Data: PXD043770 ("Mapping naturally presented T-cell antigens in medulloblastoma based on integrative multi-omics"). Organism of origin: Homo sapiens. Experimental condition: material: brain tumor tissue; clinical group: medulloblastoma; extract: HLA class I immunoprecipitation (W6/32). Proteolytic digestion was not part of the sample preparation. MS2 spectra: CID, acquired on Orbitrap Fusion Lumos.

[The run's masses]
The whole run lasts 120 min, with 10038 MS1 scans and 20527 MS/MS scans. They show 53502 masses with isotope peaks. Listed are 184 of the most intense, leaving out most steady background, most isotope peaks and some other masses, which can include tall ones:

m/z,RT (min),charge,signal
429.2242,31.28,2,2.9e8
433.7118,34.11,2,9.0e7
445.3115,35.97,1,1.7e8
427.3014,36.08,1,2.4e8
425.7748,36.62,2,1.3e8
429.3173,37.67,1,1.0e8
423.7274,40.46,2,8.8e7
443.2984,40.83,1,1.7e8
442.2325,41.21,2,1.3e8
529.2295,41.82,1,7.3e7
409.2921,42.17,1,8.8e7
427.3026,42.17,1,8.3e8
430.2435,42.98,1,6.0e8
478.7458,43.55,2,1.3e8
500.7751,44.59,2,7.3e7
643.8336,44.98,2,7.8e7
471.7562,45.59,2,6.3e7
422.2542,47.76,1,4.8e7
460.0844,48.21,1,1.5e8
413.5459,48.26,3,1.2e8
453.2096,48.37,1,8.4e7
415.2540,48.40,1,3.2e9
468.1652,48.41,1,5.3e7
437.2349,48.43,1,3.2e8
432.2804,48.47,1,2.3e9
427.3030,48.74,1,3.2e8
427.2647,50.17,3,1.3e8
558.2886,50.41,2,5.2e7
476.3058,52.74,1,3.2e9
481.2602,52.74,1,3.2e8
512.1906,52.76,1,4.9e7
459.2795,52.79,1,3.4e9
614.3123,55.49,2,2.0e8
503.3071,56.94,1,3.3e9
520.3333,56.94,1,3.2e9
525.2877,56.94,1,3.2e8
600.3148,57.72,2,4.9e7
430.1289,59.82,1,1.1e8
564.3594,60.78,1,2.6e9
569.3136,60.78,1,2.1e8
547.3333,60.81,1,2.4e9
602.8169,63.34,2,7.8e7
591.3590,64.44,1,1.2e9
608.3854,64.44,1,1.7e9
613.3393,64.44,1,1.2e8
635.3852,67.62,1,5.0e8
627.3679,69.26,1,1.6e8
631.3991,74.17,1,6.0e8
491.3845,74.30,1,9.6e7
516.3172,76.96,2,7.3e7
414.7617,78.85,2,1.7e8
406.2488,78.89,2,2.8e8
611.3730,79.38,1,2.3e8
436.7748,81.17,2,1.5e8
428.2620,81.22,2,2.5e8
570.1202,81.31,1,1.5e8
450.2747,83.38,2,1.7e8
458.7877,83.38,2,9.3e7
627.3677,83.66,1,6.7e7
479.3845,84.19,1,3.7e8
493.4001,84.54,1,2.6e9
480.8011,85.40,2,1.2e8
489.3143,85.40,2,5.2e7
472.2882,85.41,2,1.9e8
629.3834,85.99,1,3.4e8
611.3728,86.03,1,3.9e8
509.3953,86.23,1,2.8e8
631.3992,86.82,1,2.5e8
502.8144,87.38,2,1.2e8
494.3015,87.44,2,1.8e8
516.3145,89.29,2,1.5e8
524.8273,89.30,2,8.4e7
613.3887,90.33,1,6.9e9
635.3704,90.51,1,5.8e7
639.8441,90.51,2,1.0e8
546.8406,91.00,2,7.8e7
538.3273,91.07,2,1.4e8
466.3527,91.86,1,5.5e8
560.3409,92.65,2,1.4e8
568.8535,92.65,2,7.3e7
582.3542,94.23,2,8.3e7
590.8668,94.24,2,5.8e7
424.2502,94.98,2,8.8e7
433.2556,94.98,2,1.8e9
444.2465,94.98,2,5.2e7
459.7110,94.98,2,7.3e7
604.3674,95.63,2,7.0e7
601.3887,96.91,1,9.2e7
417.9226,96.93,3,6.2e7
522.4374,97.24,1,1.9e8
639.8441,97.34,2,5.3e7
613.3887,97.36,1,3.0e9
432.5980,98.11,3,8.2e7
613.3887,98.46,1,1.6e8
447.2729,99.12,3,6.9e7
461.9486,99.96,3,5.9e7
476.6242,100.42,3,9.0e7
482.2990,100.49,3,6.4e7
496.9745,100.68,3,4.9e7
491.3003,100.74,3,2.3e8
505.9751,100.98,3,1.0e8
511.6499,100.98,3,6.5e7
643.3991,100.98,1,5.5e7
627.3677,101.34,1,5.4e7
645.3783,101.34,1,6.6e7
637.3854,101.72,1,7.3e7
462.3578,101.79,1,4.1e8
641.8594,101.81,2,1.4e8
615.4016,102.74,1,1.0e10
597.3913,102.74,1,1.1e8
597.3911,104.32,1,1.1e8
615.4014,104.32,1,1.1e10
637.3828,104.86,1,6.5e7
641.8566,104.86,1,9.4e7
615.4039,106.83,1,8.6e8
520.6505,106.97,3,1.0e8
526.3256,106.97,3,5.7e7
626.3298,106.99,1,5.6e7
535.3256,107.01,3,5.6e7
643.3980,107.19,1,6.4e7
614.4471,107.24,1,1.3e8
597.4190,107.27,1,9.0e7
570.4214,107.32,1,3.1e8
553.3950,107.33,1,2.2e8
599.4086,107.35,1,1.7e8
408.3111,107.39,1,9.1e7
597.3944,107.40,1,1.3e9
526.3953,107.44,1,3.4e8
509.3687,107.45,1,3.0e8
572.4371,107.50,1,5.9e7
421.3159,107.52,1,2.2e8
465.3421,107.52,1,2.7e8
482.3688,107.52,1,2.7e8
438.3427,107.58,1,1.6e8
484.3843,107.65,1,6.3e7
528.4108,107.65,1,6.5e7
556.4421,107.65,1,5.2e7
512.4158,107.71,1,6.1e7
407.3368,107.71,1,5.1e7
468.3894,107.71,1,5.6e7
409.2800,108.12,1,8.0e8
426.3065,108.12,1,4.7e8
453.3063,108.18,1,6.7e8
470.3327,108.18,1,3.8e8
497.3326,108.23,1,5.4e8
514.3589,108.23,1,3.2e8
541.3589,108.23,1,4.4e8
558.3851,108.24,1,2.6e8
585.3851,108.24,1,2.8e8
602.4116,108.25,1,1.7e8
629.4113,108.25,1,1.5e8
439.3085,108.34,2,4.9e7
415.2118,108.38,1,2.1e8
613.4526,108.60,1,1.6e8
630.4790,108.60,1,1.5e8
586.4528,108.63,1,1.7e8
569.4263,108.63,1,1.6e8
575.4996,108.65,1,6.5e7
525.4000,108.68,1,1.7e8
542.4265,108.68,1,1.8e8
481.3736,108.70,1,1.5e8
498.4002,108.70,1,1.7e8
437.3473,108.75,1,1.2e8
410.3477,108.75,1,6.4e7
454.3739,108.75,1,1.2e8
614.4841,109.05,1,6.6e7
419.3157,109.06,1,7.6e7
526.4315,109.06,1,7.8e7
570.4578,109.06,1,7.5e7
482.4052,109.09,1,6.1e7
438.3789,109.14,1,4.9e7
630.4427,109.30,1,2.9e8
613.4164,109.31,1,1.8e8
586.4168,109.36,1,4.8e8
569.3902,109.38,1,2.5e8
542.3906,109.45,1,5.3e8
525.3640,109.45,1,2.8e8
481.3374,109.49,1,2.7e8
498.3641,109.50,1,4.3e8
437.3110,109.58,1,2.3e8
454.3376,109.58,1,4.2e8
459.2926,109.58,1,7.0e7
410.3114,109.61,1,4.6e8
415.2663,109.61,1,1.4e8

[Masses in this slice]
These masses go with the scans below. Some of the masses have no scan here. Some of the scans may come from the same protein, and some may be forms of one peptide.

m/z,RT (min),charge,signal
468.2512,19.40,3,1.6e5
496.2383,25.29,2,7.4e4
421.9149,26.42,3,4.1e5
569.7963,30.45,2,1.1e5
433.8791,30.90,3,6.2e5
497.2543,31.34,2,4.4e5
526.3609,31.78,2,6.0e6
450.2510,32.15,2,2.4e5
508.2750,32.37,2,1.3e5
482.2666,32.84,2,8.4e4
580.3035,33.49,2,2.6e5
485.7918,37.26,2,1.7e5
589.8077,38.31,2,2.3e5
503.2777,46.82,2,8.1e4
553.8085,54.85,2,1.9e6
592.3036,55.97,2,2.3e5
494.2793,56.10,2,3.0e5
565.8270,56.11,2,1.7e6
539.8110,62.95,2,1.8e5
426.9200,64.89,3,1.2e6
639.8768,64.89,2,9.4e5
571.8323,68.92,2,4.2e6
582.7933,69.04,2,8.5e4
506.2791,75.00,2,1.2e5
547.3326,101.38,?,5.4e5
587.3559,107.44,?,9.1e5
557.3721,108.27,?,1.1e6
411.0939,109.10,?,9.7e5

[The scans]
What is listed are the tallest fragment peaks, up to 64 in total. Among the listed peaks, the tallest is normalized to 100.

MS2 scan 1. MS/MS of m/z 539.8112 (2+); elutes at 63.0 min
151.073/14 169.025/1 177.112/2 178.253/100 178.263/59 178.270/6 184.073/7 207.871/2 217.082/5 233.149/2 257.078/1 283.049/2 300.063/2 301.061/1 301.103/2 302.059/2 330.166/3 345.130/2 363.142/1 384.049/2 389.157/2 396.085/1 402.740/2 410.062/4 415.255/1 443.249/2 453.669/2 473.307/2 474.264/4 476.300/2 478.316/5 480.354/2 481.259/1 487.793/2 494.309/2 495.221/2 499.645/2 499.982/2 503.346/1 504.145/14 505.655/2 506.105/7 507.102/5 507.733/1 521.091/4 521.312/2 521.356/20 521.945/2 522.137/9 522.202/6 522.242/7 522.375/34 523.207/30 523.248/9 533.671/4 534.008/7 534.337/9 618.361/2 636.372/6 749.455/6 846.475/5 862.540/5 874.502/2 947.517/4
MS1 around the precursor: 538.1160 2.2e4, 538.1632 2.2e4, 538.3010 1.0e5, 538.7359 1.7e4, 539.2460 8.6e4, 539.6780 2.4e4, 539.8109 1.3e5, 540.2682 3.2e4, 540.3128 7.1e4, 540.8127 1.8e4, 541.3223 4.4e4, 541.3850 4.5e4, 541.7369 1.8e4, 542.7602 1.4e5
Assignments: 636.37 = y5, 749.46 = y6, 862.54 = y7, 217.08 = b2, 846.48 = b7, 474.26 = b8++, 947.52 = b8, 330.17 = b3, 443.25 = b4, 618.36 = y5-H2O, 233.15 = y2, 415.26 = a4
Ranked matches: {"SEILKQFTL": "90%"}
Source protein: NFX1-type zinc finger-containing protein 1 (ZNFX1, Q9P2E3)

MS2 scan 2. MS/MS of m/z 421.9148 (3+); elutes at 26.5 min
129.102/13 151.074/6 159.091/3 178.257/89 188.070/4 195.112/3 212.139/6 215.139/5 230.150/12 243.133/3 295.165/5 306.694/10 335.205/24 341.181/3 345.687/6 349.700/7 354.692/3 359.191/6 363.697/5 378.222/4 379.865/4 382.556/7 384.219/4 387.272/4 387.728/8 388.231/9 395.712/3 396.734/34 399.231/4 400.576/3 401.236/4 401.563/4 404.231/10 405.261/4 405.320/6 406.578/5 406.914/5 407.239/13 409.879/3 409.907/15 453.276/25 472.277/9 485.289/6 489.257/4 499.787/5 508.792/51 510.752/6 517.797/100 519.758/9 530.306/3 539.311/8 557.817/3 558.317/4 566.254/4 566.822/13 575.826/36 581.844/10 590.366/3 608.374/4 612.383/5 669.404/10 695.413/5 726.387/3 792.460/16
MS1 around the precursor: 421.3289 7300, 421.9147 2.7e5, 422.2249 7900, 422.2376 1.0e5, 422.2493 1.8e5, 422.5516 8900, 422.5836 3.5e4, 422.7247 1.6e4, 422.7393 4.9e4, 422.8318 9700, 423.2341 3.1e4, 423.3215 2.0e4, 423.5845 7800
Assignments: 517.80 = y9++, 508.79 = y9-H2O++, 396.73 = y7++, 453.28 = y8++, 792.46 = y7, 566.82 = b10++, 230.15 = b2, 581.84 = y10++, 472.28 = b4, 388.23 = y10+++, 387.73 = y7-H2O++, 359.19 = b3, 212.14 = b2-H2O, 485.29 = b9++, 215.14 = int. EL-CO, 695.41 = y6, 295.17 = y2, 558.32 = b10-H2O++ iso1, 608.37 = y5, 341.18 = b3-H2O, 243.13 = int. EL, 557.82 = b10-H2O++
Ranked matches: {"TKELPSGKKYL": "99%"}
Source protein: Peroxiredoxin-6 (PRDX6, P30041)

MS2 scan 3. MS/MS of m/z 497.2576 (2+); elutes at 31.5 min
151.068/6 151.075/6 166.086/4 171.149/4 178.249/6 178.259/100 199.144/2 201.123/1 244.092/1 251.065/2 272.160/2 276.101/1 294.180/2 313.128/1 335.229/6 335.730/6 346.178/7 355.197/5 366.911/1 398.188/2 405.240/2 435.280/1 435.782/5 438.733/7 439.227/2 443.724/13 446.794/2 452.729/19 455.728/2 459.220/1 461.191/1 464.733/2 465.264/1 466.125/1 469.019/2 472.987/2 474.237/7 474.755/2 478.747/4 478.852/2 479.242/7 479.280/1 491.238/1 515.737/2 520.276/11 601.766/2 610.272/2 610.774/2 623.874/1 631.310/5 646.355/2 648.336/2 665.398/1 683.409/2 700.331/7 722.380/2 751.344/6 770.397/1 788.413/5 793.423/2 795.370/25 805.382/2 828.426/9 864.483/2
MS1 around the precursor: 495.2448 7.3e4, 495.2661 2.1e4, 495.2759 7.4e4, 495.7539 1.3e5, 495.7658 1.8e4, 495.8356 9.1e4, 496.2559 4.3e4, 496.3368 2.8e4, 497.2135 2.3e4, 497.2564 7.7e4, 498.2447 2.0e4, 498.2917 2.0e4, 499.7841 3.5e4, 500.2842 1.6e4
Assignments: 795.37 = y6, 520.28 = y4, 828.43 = b7, 700.33 = b6, 474.24 = b4, 346.18 = b3, 355.20 = int. PEK, 631.31 = y5-NH3, 166.09 = y1, 171.15 = a2, 199.14 = b2, 398.19 = y6++, 294.18 = y2, 648.34 = y5
Ranked matches: {"VVM[Oxidation]QPEKF": "99%"}
Source protein: Protein disulfide-isomerase A4 (PDIA4, P13667)

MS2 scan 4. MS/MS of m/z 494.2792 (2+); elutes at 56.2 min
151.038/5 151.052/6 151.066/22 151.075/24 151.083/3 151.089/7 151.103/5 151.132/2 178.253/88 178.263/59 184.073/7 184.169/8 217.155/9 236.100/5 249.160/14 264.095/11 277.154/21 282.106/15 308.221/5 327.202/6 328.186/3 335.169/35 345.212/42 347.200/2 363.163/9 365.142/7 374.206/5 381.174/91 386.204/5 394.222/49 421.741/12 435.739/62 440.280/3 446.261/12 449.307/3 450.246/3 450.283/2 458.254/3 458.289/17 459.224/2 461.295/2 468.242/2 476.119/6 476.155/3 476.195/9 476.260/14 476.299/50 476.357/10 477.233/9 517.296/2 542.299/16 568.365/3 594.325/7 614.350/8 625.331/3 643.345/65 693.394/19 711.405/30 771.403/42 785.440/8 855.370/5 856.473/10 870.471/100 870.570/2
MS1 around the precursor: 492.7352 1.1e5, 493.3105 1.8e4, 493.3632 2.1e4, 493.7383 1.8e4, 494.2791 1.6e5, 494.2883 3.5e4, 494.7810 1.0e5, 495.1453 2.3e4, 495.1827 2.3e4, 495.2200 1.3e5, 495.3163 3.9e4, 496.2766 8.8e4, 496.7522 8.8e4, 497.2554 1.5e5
Assignments: 870.47 = b8, 643.35 = b6, 345.21 = y3, 771.40 = b7, 711.41 = y7, 277.15 = b2, 693.39 = y7-H2O, 542.30 = b5, 249.16 = a2, 446.26 = y4, 217.16 = y2, 614.35 = y6, 594.33 = int. PPATQV, 327.20 = y3-H2O, 374.21 = b3, 328.19 = y3-NH3, 625.33 = b6-H2O, 517.30 = y5
Ranked matches: {"YLPPATQVV": "99%"}
Source protein: Eukaryotic initiation factor 4A-III (EIF4A3, P38919)

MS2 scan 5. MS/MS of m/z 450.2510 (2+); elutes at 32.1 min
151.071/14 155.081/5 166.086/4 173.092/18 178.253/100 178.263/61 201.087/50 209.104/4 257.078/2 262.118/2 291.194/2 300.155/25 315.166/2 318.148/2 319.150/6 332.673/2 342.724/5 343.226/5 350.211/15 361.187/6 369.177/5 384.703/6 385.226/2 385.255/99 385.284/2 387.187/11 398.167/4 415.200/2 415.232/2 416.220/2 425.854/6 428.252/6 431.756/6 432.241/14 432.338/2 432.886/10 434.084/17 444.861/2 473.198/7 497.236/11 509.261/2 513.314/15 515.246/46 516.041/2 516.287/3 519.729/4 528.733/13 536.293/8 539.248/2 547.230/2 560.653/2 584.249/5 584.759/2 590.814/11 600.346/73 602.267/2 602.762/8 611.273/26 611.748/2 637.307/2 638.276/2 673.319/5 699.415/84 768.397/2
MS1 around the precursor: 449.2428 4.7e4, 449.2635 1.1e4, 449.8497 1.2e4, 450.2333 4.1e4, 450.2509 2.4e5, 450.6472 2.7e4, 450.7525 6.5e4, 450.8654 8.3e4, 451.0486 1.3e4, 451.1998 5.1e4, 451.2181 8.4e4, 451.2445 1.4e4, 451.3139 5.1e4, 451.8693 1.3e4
Assignments: 385.26 = y3, 699.42 = y6, 600.35 = y5, 201.09 = b2, 515.25 = b5, 300.16 = b3, 173.09 = a2, 513.31 = y4, 350.21 = y6++, 387.19 = b4, 497.24 = b5-H2O, 384.70 = b7++, 369.18 = b4-H2O, 768.40 = b7, 315.17 = int. VSQ
Ranked matches: {"AEVSQPRL": "99%"}
Source protein: Ubiquitin-like modifier-activating enzyme 1 (UBA1, P22314)

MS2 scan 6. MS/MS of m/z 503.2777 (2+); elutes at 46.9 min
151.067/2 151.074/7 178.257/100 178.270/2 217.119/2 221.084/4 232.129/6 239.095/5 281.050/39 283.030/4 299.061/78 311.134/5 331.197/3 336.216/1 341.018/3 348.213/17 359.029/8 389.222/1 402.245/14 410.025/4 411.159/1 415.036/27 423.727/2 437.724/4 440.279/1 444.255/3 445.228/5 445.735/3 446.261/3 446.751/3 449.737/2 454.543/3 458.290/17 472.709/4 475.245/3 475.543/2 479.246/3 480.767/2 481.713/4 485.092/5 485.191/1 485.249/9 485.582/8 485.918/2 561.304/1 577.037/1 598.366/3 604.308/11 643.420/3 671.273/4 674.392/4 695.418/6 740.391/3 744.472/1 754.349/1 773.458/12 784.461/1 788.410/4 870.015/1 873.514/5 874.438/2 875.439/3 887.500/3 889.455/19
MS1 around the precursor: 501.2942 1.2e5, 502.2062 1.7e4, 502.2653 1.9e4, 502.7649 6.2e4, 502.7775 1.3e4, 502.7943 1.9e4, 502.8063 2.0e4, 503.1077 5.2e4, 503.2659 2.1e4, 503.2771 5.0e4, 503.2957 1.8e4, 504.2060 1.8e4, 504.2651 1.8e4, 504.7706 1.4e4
Assignments: 348.21 = y6++, 402.25 = y3, 604.31 = b6, 695.42 = y6, 311.13 = b3, 437.72 = b8++, 598.37 = y5
Ranked matches: {"[Gln->pyro-Glu]-QQAPPVRNL": "90%"}
Source protein: Dihydropyrimidinase-related protein 2 (DPYSL2, Q16555)

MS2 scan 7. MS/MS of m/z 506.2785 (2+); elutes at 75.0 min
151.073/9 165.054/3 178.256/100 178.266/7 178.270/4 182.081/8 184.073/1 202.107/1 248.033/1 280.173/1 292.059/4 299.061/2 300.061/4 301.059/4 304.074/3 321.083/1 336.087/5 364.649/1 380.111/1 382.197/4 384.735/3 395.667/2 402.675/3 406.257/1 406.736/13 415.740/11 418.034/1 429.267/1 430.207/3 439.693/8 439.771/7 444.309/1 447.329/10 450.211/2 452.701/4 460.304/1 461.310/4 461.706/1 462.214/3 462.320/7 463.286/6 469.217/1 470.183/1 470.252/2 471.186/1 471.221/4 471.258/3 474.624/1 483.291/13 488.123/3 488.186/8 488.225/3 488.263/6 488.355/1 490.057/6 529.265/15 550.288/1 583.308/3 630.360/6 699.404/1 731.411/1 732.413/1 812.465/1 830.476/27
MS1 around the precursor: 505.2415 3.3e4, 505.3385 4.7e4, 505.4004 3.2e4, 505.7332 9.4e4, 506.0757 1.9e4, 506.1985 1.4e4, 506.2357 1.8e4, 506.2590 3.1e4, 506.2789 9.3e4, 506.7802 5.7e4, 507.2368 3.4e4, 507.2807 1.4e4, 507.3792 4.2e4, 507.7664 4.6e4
Assignments: 830.48 = b8, 529.27 = y4, 483.29 = b5, 182.08 = y1, 630.36 = b6, 382.20 = y3, 731.41 = b7
Ranked matches: {"QAVAIFTVY": "98%"}
Source protein: Protein unc-93 homolog B1 (UNC93B1, Q9H1C4)

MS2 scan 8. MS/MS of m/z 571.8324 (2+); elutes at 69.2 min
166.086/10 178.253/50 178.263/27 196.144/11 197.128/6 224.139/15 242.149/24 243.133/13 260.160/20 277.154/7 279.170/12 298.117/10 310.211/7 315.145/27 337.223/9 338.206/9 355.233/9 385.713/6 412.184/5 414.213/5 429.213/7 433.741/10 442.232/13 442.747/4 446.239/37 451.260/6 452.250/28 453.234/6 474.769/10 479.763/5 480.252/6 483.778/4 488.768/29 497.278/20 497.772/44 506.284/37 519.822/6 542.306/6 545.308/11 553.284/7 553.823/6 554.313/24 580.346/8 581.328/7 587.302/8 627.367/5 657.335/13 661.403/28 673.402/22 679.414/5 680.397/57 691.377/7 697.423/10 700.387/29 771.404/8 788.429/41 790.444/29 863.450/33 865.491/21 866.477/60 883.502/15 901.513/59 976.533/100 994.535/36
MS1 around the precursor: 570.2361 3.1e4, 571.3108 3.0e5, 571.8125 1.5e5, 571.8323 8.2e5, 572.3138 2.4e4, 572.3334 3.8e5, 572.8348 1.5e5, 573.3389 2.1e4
Assignments: 866.48 = b7-NH3, 901.51 = y7, 680.40 = b6-NH3, 497.77 = b8-NH3++, 788.43 = y6, 446.24 = y3, 506.28 = b8++, 994.54 = b8-NH3, 452.25 = b4-H2O, 315.15 = int. WQ, 242.15 = b2, 673.40 = y5, 865.49 = b7-H2O, 260.16 = y2, 497.28 = b8-H2O++, 224.14 = b2-H2O, 883.50 = b7, 243.13 = y2-NH3, 545.31 = y4, 697.42 = b6, 433.74 = b7-NH3++, 355.23 = b3, 337.22 = b3-H2O, 338.21 = b3-NH3, 580.35 = b5-H2O, 771.40 = y6-NH3, 429.21 = y3-NH3, 581.33 = b5-NH3, 542.31 = int. KVWQ, 385.71 = y6-H2O++, 453.23 = b4-NH3, 451.26 = y7++, 679.41 = b6-H2O, 414.21 = int. VWQ, 442.75 = y7-NH3++
Ranked matches: {"QLIDKVWQL": "99%"}
Source protein: SEC14-like protein 1 (SEC14L1, Q92503)

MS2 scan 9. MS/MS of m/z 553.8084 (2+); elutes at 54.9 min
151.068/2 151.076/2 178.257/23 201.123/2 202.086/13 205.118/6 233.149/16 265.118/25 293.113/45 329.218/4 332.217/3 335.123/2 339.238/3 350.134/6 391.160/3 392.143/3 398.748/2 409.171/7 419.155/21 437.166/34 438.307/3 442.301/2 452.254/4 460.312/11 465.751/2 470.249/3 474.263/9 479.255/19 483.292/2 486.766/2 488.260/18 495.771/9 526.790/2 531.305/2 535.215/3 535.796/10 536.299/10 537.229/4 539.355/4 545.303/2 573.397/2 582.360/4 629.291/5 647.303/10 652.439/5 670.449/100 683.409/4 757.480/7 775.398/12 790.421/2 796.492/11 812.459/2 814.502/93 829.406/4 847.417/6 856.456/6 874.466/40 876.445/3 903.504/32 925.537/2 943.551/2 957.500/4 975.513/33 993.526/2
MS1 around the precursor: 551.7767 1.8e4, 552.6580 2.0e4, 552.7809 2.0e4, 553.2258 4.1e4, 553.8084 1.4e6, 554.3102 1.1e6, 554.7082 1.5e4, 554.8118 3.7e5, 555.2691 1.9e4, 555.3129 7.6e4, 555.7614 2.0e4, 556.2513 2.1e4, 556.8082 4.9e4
Assignments: 670.45 = y6, 814.50 = y8, 293.11 = b2, 874.47 = b8, 437.17 = b4, 975.51 = b9, 265.12 = a2, 419.16 = b4-H2O, 479.26 = b9-H2O++, 488.26 = b9++, 233.15 = y2, 775.40 = b7, 460.31 = y4, 796.49 = y8-H2O, 647.30 = b6, 757.48 = y7, 409.17 = a4, 856.46 = b8-H2O, 350.13 = b3, 629.29 = b6-H2O, 652.44 = y6-H2O, 957.50 = b9-H2O, 329.22 = int. KVT, 539.36 = int. PIKVT, 332.22 = y3, 339.24 = int. PIK, 438.31 = int. PIKV, 442.30 = y4-H2O, 398.75 = y8-H2O++, 943.55 = y9, 201.12 = int. VT, 573.40 = y5, 925.54 = y9-H2O
Ranked matches: {"YEGSPIKVTL": "99%"}
Source protein: Nucleophosmin (NPM1, P06748)

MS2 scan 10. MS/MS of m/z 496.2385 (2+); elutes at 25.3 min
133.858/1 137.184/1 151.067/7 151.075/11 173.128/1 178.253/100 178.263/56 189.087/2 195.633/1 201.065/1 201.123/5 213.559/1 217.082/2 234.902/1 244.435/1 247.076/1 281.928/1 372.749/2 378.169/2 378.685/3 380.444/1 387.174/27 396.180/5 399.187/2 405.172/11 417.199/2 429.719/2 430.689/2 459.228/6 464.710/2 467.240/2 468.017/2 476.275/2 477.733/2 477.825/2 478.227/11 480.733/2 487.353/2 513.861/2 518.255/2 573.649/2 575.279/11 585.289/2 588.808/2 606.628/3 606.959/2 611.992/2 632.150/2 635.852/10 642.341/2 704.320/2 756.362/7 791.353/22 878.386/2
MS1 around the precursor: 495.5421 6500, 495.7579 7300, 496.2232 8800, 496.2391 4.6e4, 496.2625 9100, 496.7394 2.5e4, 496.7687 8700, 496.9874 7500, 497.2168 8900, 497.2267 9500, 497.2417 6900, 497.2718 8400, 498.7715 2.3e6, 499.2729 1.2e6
Assignments: 387.17 = y7-H2O++, 791.35 = y7, 405.17 = y3, 575.28 = y5, 201.12 = b2, 396.18 = y7++, 704.32 = y6, 399.19 = b4-H2O, 878.39 = y8, 417.20 = b4, 429.72 = b8++, 518.26 = y4, 430.69 = y8-H2O++, 173.13 = a2
Ranked matches: {"LSSEGIRDD": "99%"}
Source protein: Ezrin (EZR, P15311)

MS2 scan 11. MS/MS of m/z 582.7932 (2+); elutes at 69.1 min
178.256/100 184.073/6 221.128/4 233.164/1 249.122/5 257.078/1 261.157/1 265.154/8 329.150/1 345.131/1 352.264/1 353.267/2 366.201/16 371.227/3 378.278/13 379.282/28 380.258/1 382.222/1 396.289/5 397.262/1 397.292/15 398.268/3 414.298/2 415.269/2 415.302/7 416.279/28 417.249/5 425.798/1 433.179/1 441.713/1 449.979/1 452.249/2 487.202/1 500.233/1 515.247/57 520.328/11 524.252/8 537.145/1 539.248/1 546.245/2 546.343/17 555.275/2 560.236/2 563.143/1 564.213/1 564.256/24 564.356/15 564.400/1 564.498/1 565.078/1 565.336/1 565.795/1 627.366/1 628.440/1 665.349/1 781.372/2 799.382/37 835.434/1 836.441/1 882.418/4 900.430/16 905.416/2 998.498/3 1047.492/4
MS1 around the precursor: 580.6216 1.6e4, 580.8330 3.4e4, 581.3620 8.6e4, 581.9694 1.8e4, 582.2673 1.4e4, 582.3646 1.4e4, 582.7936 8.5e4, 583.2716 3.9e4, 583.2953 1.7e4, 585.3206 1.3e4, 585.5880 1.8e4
Assignments: 799.38 = b7, 366.20 = y3, 900.43 = b8, 265.15 = y2, 882.42 = b8-H2O, 1047.49 = b9, 781.37 = b7-H2O, 905.42 = y8-H2O, 665.35 = y6, 500.23 = b4
Ranked matches: {"QLEEEGITFV": "85%"}
Source protein: SEC14-like protein 1 (SEC14L1, Q92503)

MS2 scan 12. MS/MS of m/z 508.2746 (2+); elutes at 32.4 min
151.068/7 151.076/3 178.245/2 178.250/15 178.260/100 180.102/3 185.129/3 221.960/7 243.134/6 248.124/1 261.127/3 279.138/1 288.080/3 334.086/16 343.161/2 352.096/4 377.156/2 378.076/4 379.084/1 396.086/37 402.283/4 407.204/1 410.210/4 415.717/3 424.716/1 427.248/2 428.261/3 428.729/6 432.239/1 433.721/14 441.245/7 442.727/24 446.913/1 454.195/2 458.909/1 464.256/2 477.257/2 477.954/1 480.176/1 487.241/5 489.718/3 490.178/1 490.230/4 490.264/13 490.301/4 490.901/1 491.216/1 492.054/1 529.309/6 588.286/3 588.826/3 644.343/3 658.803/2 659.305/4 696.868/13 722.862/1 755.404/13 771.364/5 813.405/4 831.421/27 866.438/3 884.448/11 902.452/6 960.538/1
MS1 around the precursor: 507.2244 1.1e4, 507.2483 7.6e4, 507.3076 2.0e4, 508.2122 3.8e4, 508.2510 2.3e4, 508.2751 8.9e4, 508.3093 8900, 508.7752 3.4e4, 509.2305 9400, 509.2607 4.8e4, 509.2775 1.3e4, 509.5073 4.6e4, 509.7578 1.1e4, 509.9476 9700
Assignments: 831.42 = y7, 442.73 = b8++, 433.72 = b8-H2O++, 755.40 = b7, 884.45 = b8, 243.13 = y2-H2O, 902.45 = y8, 529.31 = b5, 487.24 = y4, 813.41 = y7-H2O, 185.13 = b2, 588.29 = y5, 428.26 = b4, 866.44 = b8-H2O, 407.20 = y7-H2O++
Ranked matches: {"IASRTPEEL": "70%", "LASRTPEEI": "25%"}
Leucine and isoleucine cannot be told apart here.
Source protein: Annexin A5 (ANXA5, P08758) (or a close relative)

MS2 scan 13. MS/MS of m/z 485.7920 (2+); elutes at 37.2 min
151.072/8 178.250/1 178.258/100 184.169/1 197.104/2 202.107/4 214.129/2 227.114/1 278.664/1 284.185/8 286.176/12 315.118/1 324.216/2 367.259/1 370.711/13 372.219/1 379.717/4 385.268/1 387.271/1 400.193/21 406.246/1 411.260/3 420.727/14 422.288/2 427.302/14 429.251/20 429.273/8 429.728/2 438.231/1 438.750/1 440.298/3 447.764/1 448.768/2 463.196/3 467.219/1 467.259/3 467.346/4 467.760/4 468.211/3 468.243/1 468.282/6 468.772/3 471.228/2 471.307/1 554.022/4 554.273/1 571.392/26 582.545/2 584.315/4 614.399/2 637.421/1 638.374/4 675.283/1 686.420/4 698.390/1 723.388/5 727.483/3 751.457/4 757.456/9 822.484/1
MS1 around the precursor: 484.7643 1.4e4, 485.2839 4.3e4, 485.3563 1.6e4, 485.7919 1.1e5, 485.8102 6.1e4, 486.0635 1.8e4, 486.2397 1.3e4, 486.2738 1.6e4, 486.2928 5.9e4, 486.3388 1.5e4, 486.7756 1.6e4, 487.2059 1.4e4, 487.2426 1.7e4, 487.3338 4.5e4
Assignments: 571.39 = y5, 400.19 = b4, 370.71 = b7++, 757.46 = y7, 723.39 = b7-NH3, 686.42 = y6, 584.32 = b6, 440.30 = int. ALRV, 214.13 = b2, 197.10 = b2-NH3, 448.77 = y8-NH3++, 471.23 = b5, 227.11 = b5-H2O++, 387.27 = y3
Ranked matches: {"GRADALRVL": "95%"}
Source protein: IGF-like family receptor 1 (IGFLR1, Q9H665)

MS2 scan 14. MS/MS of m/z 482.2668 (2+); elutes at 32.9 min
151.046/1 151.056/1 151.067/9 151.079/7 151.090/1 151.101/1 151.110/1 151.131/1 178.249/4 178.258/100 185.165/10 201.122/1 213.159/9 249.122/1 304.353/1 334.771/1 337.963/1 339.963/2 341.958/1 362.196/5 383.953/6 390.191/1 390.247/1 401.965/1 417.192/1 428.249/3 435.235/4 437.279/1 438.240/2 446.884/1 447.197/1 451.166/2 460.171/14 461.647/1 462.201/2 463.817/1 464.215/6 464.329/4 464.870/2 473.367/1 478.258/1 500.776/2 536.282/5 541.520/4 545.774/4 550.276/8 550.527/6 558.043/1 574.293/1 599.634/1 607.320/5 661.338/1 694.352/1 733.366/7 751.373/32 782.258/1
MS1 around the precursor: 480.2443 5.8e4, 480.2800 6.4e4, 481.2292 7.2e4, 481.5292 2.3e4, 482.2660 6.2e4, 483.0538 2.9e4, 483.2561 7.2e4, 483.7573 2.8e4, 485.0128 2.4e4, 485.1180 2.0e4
Assignments: 751.37 = y7, 185.17 = a2, 213.16 = b2, 733.37 = y7-H2O, 536.28 = y4, 607.32 = y5, 435.24 = y3, 428.25 = b5, 694.35 = y6
Ranked matches: {"LVGSATPRY": "99%"}
Source protein: Amine oxidase [copper-containing] 3 (AOC3, Q16853)

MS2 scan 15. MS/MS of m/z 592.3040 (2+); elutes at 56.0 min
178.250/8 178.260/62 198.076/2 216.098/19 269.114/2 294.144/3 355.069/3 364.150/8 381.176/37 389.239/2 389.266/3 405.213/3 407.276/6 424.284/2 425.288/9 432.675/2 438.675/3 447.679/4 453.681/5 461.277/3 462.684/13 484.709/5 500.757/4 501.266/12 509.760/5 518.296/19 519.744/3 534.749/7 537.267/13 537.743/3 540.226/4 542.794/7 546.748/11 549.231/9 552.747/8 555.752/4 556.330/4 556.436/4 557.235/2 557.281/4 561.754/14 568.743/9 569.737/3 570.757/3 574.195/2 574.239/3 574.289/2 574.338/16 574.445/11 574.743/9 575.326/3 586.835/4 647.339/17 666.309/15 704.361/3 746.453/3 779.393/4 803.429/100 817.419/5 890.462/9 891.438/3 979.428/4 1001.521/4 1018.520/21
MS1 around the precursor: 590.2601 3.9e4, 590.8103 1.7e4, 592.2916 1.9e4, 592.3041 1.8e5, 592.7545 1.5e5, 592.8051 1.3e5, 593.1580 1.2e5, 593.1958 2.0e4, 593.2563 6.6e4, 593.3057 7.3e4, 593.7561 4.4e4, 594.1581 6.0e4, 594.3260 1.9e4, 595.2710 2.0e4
Assignments: 803.43 = b7, 381.18 = y3, 1018.52 = b9, 518.30 = b4, 216.10 = int. SQ, 647.34 = b5, 666.31 = y6, 537.27 = y5, 501.27 = b4-NH3, 890.46 = b8, 364.15 = y3-NH3, 509.76 = b9++, 500.76 = b9-H2O++, 779.39 = y7, 294.14 = y2, 704.36 = b6, 405.21 = b3
Ranked matches: {"KEFIEGVSQF": "99%"}
Source protein: Calcineurin subunit B type 1 (PPP3R1, P63098)

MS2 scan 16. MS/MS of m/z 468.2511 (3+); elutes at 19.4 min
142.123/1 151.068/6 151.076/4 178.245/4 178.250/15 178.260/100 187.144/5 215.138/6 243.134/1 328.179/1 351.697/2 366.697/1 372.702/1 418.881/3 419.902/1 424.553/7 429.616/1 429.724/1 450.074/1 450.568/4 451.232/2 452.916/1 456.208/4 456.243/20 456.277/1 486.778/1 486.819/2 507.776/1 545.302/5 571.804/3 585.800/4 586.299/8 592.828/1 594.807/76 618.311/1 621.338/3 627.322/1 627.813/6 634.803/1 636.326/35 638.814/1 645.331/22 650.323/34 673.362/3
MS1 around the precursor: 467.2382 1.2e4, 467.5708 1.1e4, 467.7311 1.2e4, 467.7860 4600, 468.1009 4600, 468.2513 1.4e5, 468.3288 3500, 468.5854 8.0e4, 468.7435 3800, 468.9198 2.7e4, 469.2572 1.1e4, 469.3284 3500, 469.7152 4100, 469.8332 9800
Assignments: 594.81 = y10++, 636.33 = b11++, 645.33 = y11++, 586.30 = y10-NH3++, 215.14 = b2, 627.81 = b11-NH3++, 545.30 = b5, 187.14 = a2, 585.80 = y10-H2O++, 571.80 = b10++, 673.36 = y5, 429.72 = b8++, 328.18 = y5-H2O++, 372.70 = y6++, 627.32 = b11-H2O++, 243.13 = y2-H2O, 507.78 = b9++
Ranked matches: {"LTSRSNAQRQEI": "99%"}
Source protein: Annexin A5 (ANXA5, P08758)

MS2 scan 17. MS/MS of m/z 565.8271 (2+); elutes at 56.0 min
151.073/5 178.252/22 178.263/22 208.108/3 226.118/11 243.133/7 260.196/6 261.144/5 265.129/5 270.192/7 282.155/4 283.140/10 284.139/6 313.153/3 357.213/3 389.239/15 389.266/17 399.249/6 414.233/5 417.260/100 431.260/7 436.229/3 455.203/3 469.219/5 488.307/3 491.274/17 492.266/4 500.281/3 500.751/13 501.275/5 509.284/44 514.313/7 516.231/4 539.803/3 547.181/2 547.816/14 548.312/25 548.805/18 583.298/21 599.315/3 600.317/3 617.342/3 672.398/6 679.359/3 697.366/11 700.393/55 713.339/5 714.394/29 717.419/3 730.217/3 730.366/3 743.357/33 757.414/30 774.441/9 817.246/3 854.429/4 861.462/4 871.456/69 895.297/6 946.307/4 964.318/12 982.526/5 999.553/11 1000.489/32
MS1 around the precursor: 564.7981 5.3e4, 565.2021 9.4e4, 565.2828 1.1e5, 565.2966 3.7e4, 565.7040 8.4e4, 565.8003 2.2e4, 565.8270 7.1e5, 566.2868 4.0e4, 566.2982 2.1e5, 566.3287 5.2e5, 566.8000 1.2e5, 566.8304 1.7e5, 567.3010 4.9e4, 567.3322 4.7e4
Assignments: 417.26 = b3, 871.46 = b7, 700.39 = b5, 757.41 = b6, 714.39 = y6, 583.30 = int. PWGNK, 389.27 = a3, 491.27 = b8-H2O++, 999.55 = b8, 697.37 = y6-NH3, 270.19 = b2, 514.31 = b4, 431.26 = y4, 284.14 = int. PW, 672.40 = a5, 260.20 = y2, 399.25 = b3-H2O, 982.53 = b8-NH3, 414.23 = y4-NH3, 861.46 = y7, 854.43 = b7-NH3, 617.34 = y5, 455.20 = int. PWGN, 600.32 = y5-NH3, 500.28 = b8++, 357.21 = y3-NH3, 436.23 = b7++
Ranked matches: {"RLFPWGNKL": "99%"}
Source protein: Formylglycine-generating enzyme (SUMF1, Q8NBK3)

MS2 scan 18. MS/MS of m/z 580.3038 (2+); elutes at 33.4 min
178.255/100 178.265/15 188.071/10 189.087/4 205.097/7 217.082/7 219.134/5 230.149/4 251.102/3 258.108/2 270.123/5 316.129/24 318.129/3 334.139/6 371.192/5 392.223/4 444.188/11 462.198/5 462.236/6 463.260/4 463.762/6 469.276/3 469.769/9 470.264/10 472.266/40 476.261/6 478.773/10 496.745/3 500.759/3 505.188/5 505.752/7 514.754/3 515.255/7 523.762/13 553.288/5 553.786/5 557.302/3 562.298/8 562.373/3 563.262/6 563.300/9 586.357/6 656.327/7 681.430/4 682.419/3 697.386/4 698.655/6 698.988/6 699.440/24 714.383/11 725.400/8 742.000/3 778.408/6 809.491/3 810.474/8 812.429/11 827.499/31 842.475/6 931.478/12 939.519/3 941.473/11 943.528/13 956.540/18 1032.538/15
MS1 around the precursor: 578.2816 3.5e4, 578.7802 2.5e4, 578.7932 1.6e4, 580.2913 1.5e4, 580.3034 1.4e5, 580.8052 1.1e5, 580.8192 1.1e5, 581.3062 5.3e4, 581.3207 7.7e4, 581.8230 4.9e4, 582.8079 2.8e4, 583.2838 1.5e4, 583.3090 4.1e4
Assignments: 472.27 = y8++, 943.53 = y8, 714.38 = y6, 941.47 = b8, 505.75 = b9-H2O++, 217.08 = b2, 842.48 = y7, 778.41 = b7, 462.24 = b8-H2O++, 219.13 = y2, 189.09 = a2, 463.26 = y8-H2O++, 318.13 = b3, 514.75 = b9++
Ranked matches: {"SETKKGFYSL": "99%"}
Source protein: Src-like-adapter (SLA, Q13239)
Likely co-fragmented peptide: KTKEVIQEW [z=2] - 205.10 = y1, 230.15 = b2, 334.14 = y2, 462.20 = y3, 586.36 = b5, 699.44 = b6, 827.50 = b7, 956.54 = b8, 1032.54 = y8

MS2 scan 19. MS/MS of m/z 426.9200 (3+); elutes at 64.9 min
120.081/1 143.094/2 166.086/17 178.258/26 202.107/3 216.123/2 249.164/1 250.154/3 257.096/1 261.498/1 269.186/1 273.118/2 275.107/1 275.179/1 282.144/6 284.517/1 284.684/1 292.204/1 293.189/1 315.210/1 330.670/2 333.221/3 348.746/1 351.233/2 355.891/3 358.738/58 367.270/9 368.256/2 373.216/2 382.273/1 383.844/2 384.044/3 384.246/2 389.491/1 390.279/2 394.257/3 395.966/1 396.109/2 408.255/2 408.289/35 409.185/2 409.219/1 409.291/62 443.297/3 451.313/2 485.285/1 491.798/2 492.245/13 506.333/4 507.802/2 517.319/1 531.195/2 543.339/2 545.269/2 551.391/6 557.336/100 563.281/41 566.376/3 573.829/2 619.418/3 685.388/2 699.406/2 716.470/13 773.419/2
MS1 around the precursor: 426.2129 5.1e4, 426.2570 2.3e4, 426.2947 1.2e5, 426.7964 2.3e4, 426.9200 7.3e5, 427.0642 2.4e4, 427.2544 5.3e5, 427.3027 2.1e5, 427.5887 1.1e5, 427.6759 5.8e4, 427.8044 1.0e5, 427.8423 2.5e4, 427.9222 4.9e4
Assignments: 557.34 = b10++, 358.74 = y6++, 563.28 = b5, 166.09 = y1, 716.47 = y6, 492.25 = b4, 282.14 = b5++, 551.39 = int. PIKLV, 506.33 = y4, 619.42 = y5, 394.26 = y7++, 330.67 = b6++, 507.80 = b9++, 545.27 = b5-H2O, 773.42 = b7, 120.08 = immonium F
Ranked matches: {"KSFEAPIKLVF": "99%"}
Source protein: Signal peptide peptidase (HM13, Q8TCT9)

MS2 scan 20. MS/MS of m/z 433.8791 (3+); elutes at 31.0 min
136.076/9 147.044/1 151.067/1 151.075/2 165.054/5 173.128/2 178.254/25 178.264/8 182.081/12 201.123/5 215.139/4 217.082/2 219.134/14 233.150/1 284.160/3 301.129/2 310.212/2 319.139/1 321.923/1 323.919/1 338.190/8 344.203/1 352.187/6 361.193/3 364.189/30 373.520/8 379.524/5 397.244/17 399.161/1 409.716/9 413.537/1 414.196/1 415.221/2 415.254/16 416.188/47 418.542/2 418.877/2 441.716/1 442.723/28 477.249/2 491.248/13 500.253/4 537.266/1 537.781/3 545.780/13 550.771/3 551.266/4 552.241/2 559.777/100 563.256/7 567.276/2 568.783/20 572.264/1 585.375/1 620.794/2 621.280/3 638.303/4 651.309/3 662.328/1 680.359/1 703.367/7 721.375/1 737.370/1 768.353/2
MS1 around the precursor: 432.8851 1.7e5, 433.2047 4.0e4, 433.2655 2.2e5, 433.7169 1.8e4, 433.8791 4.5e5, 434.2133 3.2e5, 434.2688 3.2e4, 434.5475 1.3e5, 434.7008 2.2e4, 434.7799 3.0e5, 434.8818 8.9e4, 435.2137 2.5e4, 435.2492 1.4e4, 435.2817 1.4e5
Assignments: 559.78 = b9++, 416.19 = b4, 442.72 = y6++, 491.25 = b8++, 182.08 = y1, 409.72 = b7++, 136.08 = immonium Y, 563.26 = b5, 551.27 = b9-NH3++, 638.30 = y4, 621.28 = y4-NH3, 550.77 = b9-H2O++, 301.13 = y2-H2O, 319.14 = y2, 399.16 = b4-NH3, 737.37 = y5, 662.33 = b6, 572.26 = y9++
Ranked matches: {"RSGDFVRYHY": "99%"}
Source protein: Peptidyl-prolyl cis-trans isomerase FKBP9 (FKBP9, O95302)

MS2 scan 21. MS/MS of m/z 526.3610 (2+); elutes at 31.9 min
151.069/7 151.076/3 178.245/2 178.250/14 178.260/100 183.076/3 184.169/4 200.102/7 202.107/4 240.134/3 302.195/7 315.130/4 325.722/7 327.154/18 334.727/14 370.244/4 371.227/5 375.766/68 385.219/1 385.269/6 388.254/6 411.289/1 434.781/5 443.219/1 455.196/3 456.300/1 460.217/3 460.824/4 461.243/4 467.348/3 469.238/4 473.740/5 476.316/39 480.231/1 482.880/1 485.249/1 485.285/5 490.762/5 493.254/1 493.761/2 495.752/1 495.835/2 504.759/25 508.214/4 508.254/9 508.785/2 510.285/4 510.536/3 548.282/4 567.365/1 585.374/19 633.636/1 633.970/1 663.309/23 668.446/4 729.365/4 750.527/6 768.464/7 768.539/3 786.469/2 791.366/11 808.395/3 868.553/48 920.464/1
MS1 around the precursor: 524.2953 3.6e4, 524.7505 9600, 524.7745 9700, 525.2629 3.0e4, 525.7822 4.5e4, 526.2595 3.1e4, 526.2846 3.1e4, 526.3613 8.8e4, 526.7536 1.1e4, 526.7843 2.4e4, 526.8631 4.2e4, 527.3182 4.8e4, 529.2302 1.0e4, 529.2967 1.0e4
Assignments: -
Ranked matches: unassigned

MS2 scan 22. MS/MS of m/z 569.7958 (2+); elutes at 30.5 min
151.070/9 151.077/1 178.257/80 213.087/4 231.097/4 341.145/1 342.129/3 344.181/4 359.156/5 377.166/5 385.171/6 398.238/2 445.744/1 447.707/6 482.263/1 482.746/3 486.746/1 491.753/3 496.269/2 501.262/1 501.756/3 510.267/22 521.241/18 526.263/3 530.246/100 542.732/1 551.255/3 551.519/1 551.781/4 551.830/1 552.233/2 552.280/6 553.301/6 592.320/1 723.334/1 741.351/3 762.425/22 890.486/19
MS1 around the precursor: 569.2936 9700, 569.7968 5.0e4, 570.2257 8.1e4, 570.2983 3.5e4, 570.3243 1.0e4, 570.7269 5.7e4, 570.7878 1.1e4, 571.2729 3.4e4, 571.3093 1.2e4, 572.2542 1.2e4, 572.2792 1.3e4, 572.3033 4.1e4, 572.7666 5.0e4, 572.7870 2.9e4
Assignments: 530.25 = y5-NH3, 762.43 = b8, 510.27 = b10++, 890.49 = b9, 377.17 = y3, 359.16 = y3-H2O, 231.10 = y2-H2O, 491.75 = y9++, 482.75 = y9-H2O++, 501.76 = b10-NH3++, 741.35 = y7, 398.24 = b4, 501.26 = b10-H2O++, 445.74 = b9++, 592.32 = b6, 723.33 = y7-H2O
Ranked matches: {"GVLQGHAVQET": "99%"}
Source protein: Alpha-1-antiproteinase (SERPINA1, P34955, Bos taurus), a common contaminant

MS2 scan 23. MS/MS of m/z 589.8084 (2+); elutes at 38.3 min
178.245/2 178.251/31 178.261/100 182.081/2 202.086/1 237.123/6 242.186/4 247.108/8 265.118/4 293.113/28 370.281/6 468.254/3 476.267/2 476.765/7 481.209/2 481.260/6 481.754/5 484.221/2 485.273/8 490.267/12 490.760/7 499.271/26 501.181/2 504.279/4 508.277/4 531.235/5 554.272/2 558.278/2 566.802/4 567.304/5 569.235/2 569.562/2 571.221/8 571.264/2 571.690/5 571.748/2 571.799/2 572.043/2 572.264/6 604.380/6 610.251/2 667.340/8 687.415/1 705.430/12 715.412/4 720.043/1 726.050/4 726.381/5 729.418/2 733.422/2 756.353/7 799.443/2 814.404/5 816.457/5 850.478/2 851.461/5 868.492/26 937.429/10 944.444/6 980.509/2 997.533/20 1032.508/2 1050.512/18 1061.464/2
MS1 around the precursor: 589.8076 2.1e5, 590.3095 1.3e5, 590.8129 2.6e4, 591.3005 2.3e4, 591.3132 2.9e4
Assignments: 293.11 = y2-H2O, 499.27 = b8++, 868.49 = b7, 997.53 = b8, 1050.51 = y8, 490.27 = b8-H2O++, 705.43 = b6, 937.43 = y7, 490.76 = b8-NH3++, 370.28 = b3, 604.38 = b5, 851.46 = b7-NH3, 242.19 = b2, 1032.51 = y8-H2O, 182.08 = y1, 980.51 = b8-NH3, 850.48 = b7-H2O, 687.42 = b6-H2O
Ranked matches: {"KLKSFTYEY": "99%"}
Source protein: Ankyrin repeat domain-containing protein 11 (ANKRD11, Q6UB99)

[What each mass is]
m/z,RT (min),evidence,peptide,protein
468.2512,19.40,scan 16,LTSRSNAQRQEI,ANXA5
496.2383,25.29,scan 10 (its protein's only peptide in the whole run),LSSEGIRDD,EZR (rests on one peptide)
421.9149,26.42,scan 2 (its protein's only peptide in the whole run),TKELPSGKKYL,PRDX6 (rests on one peptide)
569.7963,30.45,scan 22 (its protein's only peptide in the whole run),GVLQGHAVQET,"SERPINA1 of Bos taurus, a contaminant (rests on one peptide)"
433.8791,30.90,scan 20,RSGDFVRYHY,FKBP9
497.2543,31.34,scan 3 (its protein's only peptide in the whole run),VVM[Oxidation]QPEKF,PDIA4 (rests on one peptide)
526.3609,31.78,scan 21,unlabelled,-
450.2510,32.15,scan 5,AEVSQPRL,UBA1
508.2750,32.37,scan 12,IASRTPEEL (I or L uncertain),ANXA5 (or a close relative)
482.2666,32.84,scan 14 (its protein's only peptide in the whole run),LVGSATPRY,AOC3 (rests on one peptide)
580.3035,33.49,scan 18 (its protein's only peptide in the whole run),SETKKGFYSL,SLA (rests on one peptide)
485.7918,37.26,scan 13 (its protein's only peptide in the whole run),GRADALRVL,IGFLR1 (rests on one peptide)
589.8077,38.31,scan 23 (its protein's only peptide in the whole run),KLKSFTYEY,ANKRD11 (rests on one peptide)
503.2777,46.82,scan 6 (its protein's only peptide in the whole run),[Gln->pyro-Glu]-QQAPPVRNL,DPYSL2 (rests on one peptide)
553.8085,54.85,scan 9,YEGSPIKVTL,NPM1
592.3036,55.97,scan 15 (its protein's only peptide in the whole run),KEFIEGVSQF,PPP3R1 (rests on one peptide)
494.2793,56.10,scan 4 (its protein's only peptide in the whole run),YLPPATQVV,EIF4A3 (rests on one peptide)
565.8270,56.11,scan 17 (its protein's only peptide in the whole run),RLFPWGNKL,SUMF1 (rests on one peptide)
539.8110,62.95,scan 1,SEILKQFTL,ZNFX1
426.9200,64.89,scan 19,KSFEAPIKLVF,HM13
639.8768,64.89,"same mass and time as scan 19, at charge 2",KSFEAPIKLVF,HM13
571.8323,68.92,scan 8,QLIDKVWQL,SEC14L1
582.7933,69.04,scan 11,QLEEEGITFV,SEC14L1
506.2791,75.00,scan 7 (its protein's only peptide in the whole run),QAVAIFTVY,UNC93B1 (rests on one peptide)
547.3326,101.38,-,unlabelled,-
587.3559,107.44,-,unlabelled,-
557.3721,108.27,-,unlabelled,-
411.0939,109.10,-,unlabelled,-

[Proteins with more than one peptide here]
- Scans 8 and 11: 2 peptides of SEC14-like protein 1 (SEC14L1, Q92503). These scans cover residues 169-178 and 593-601 of its 715 residues.
- Scans 12 and 16: 2 peptides of Annexin A5 (ANXA5, P08758). These scans cover residues 42-53 and 114-122 of its 320 residues. 1 of the peptides could also come from a close relative.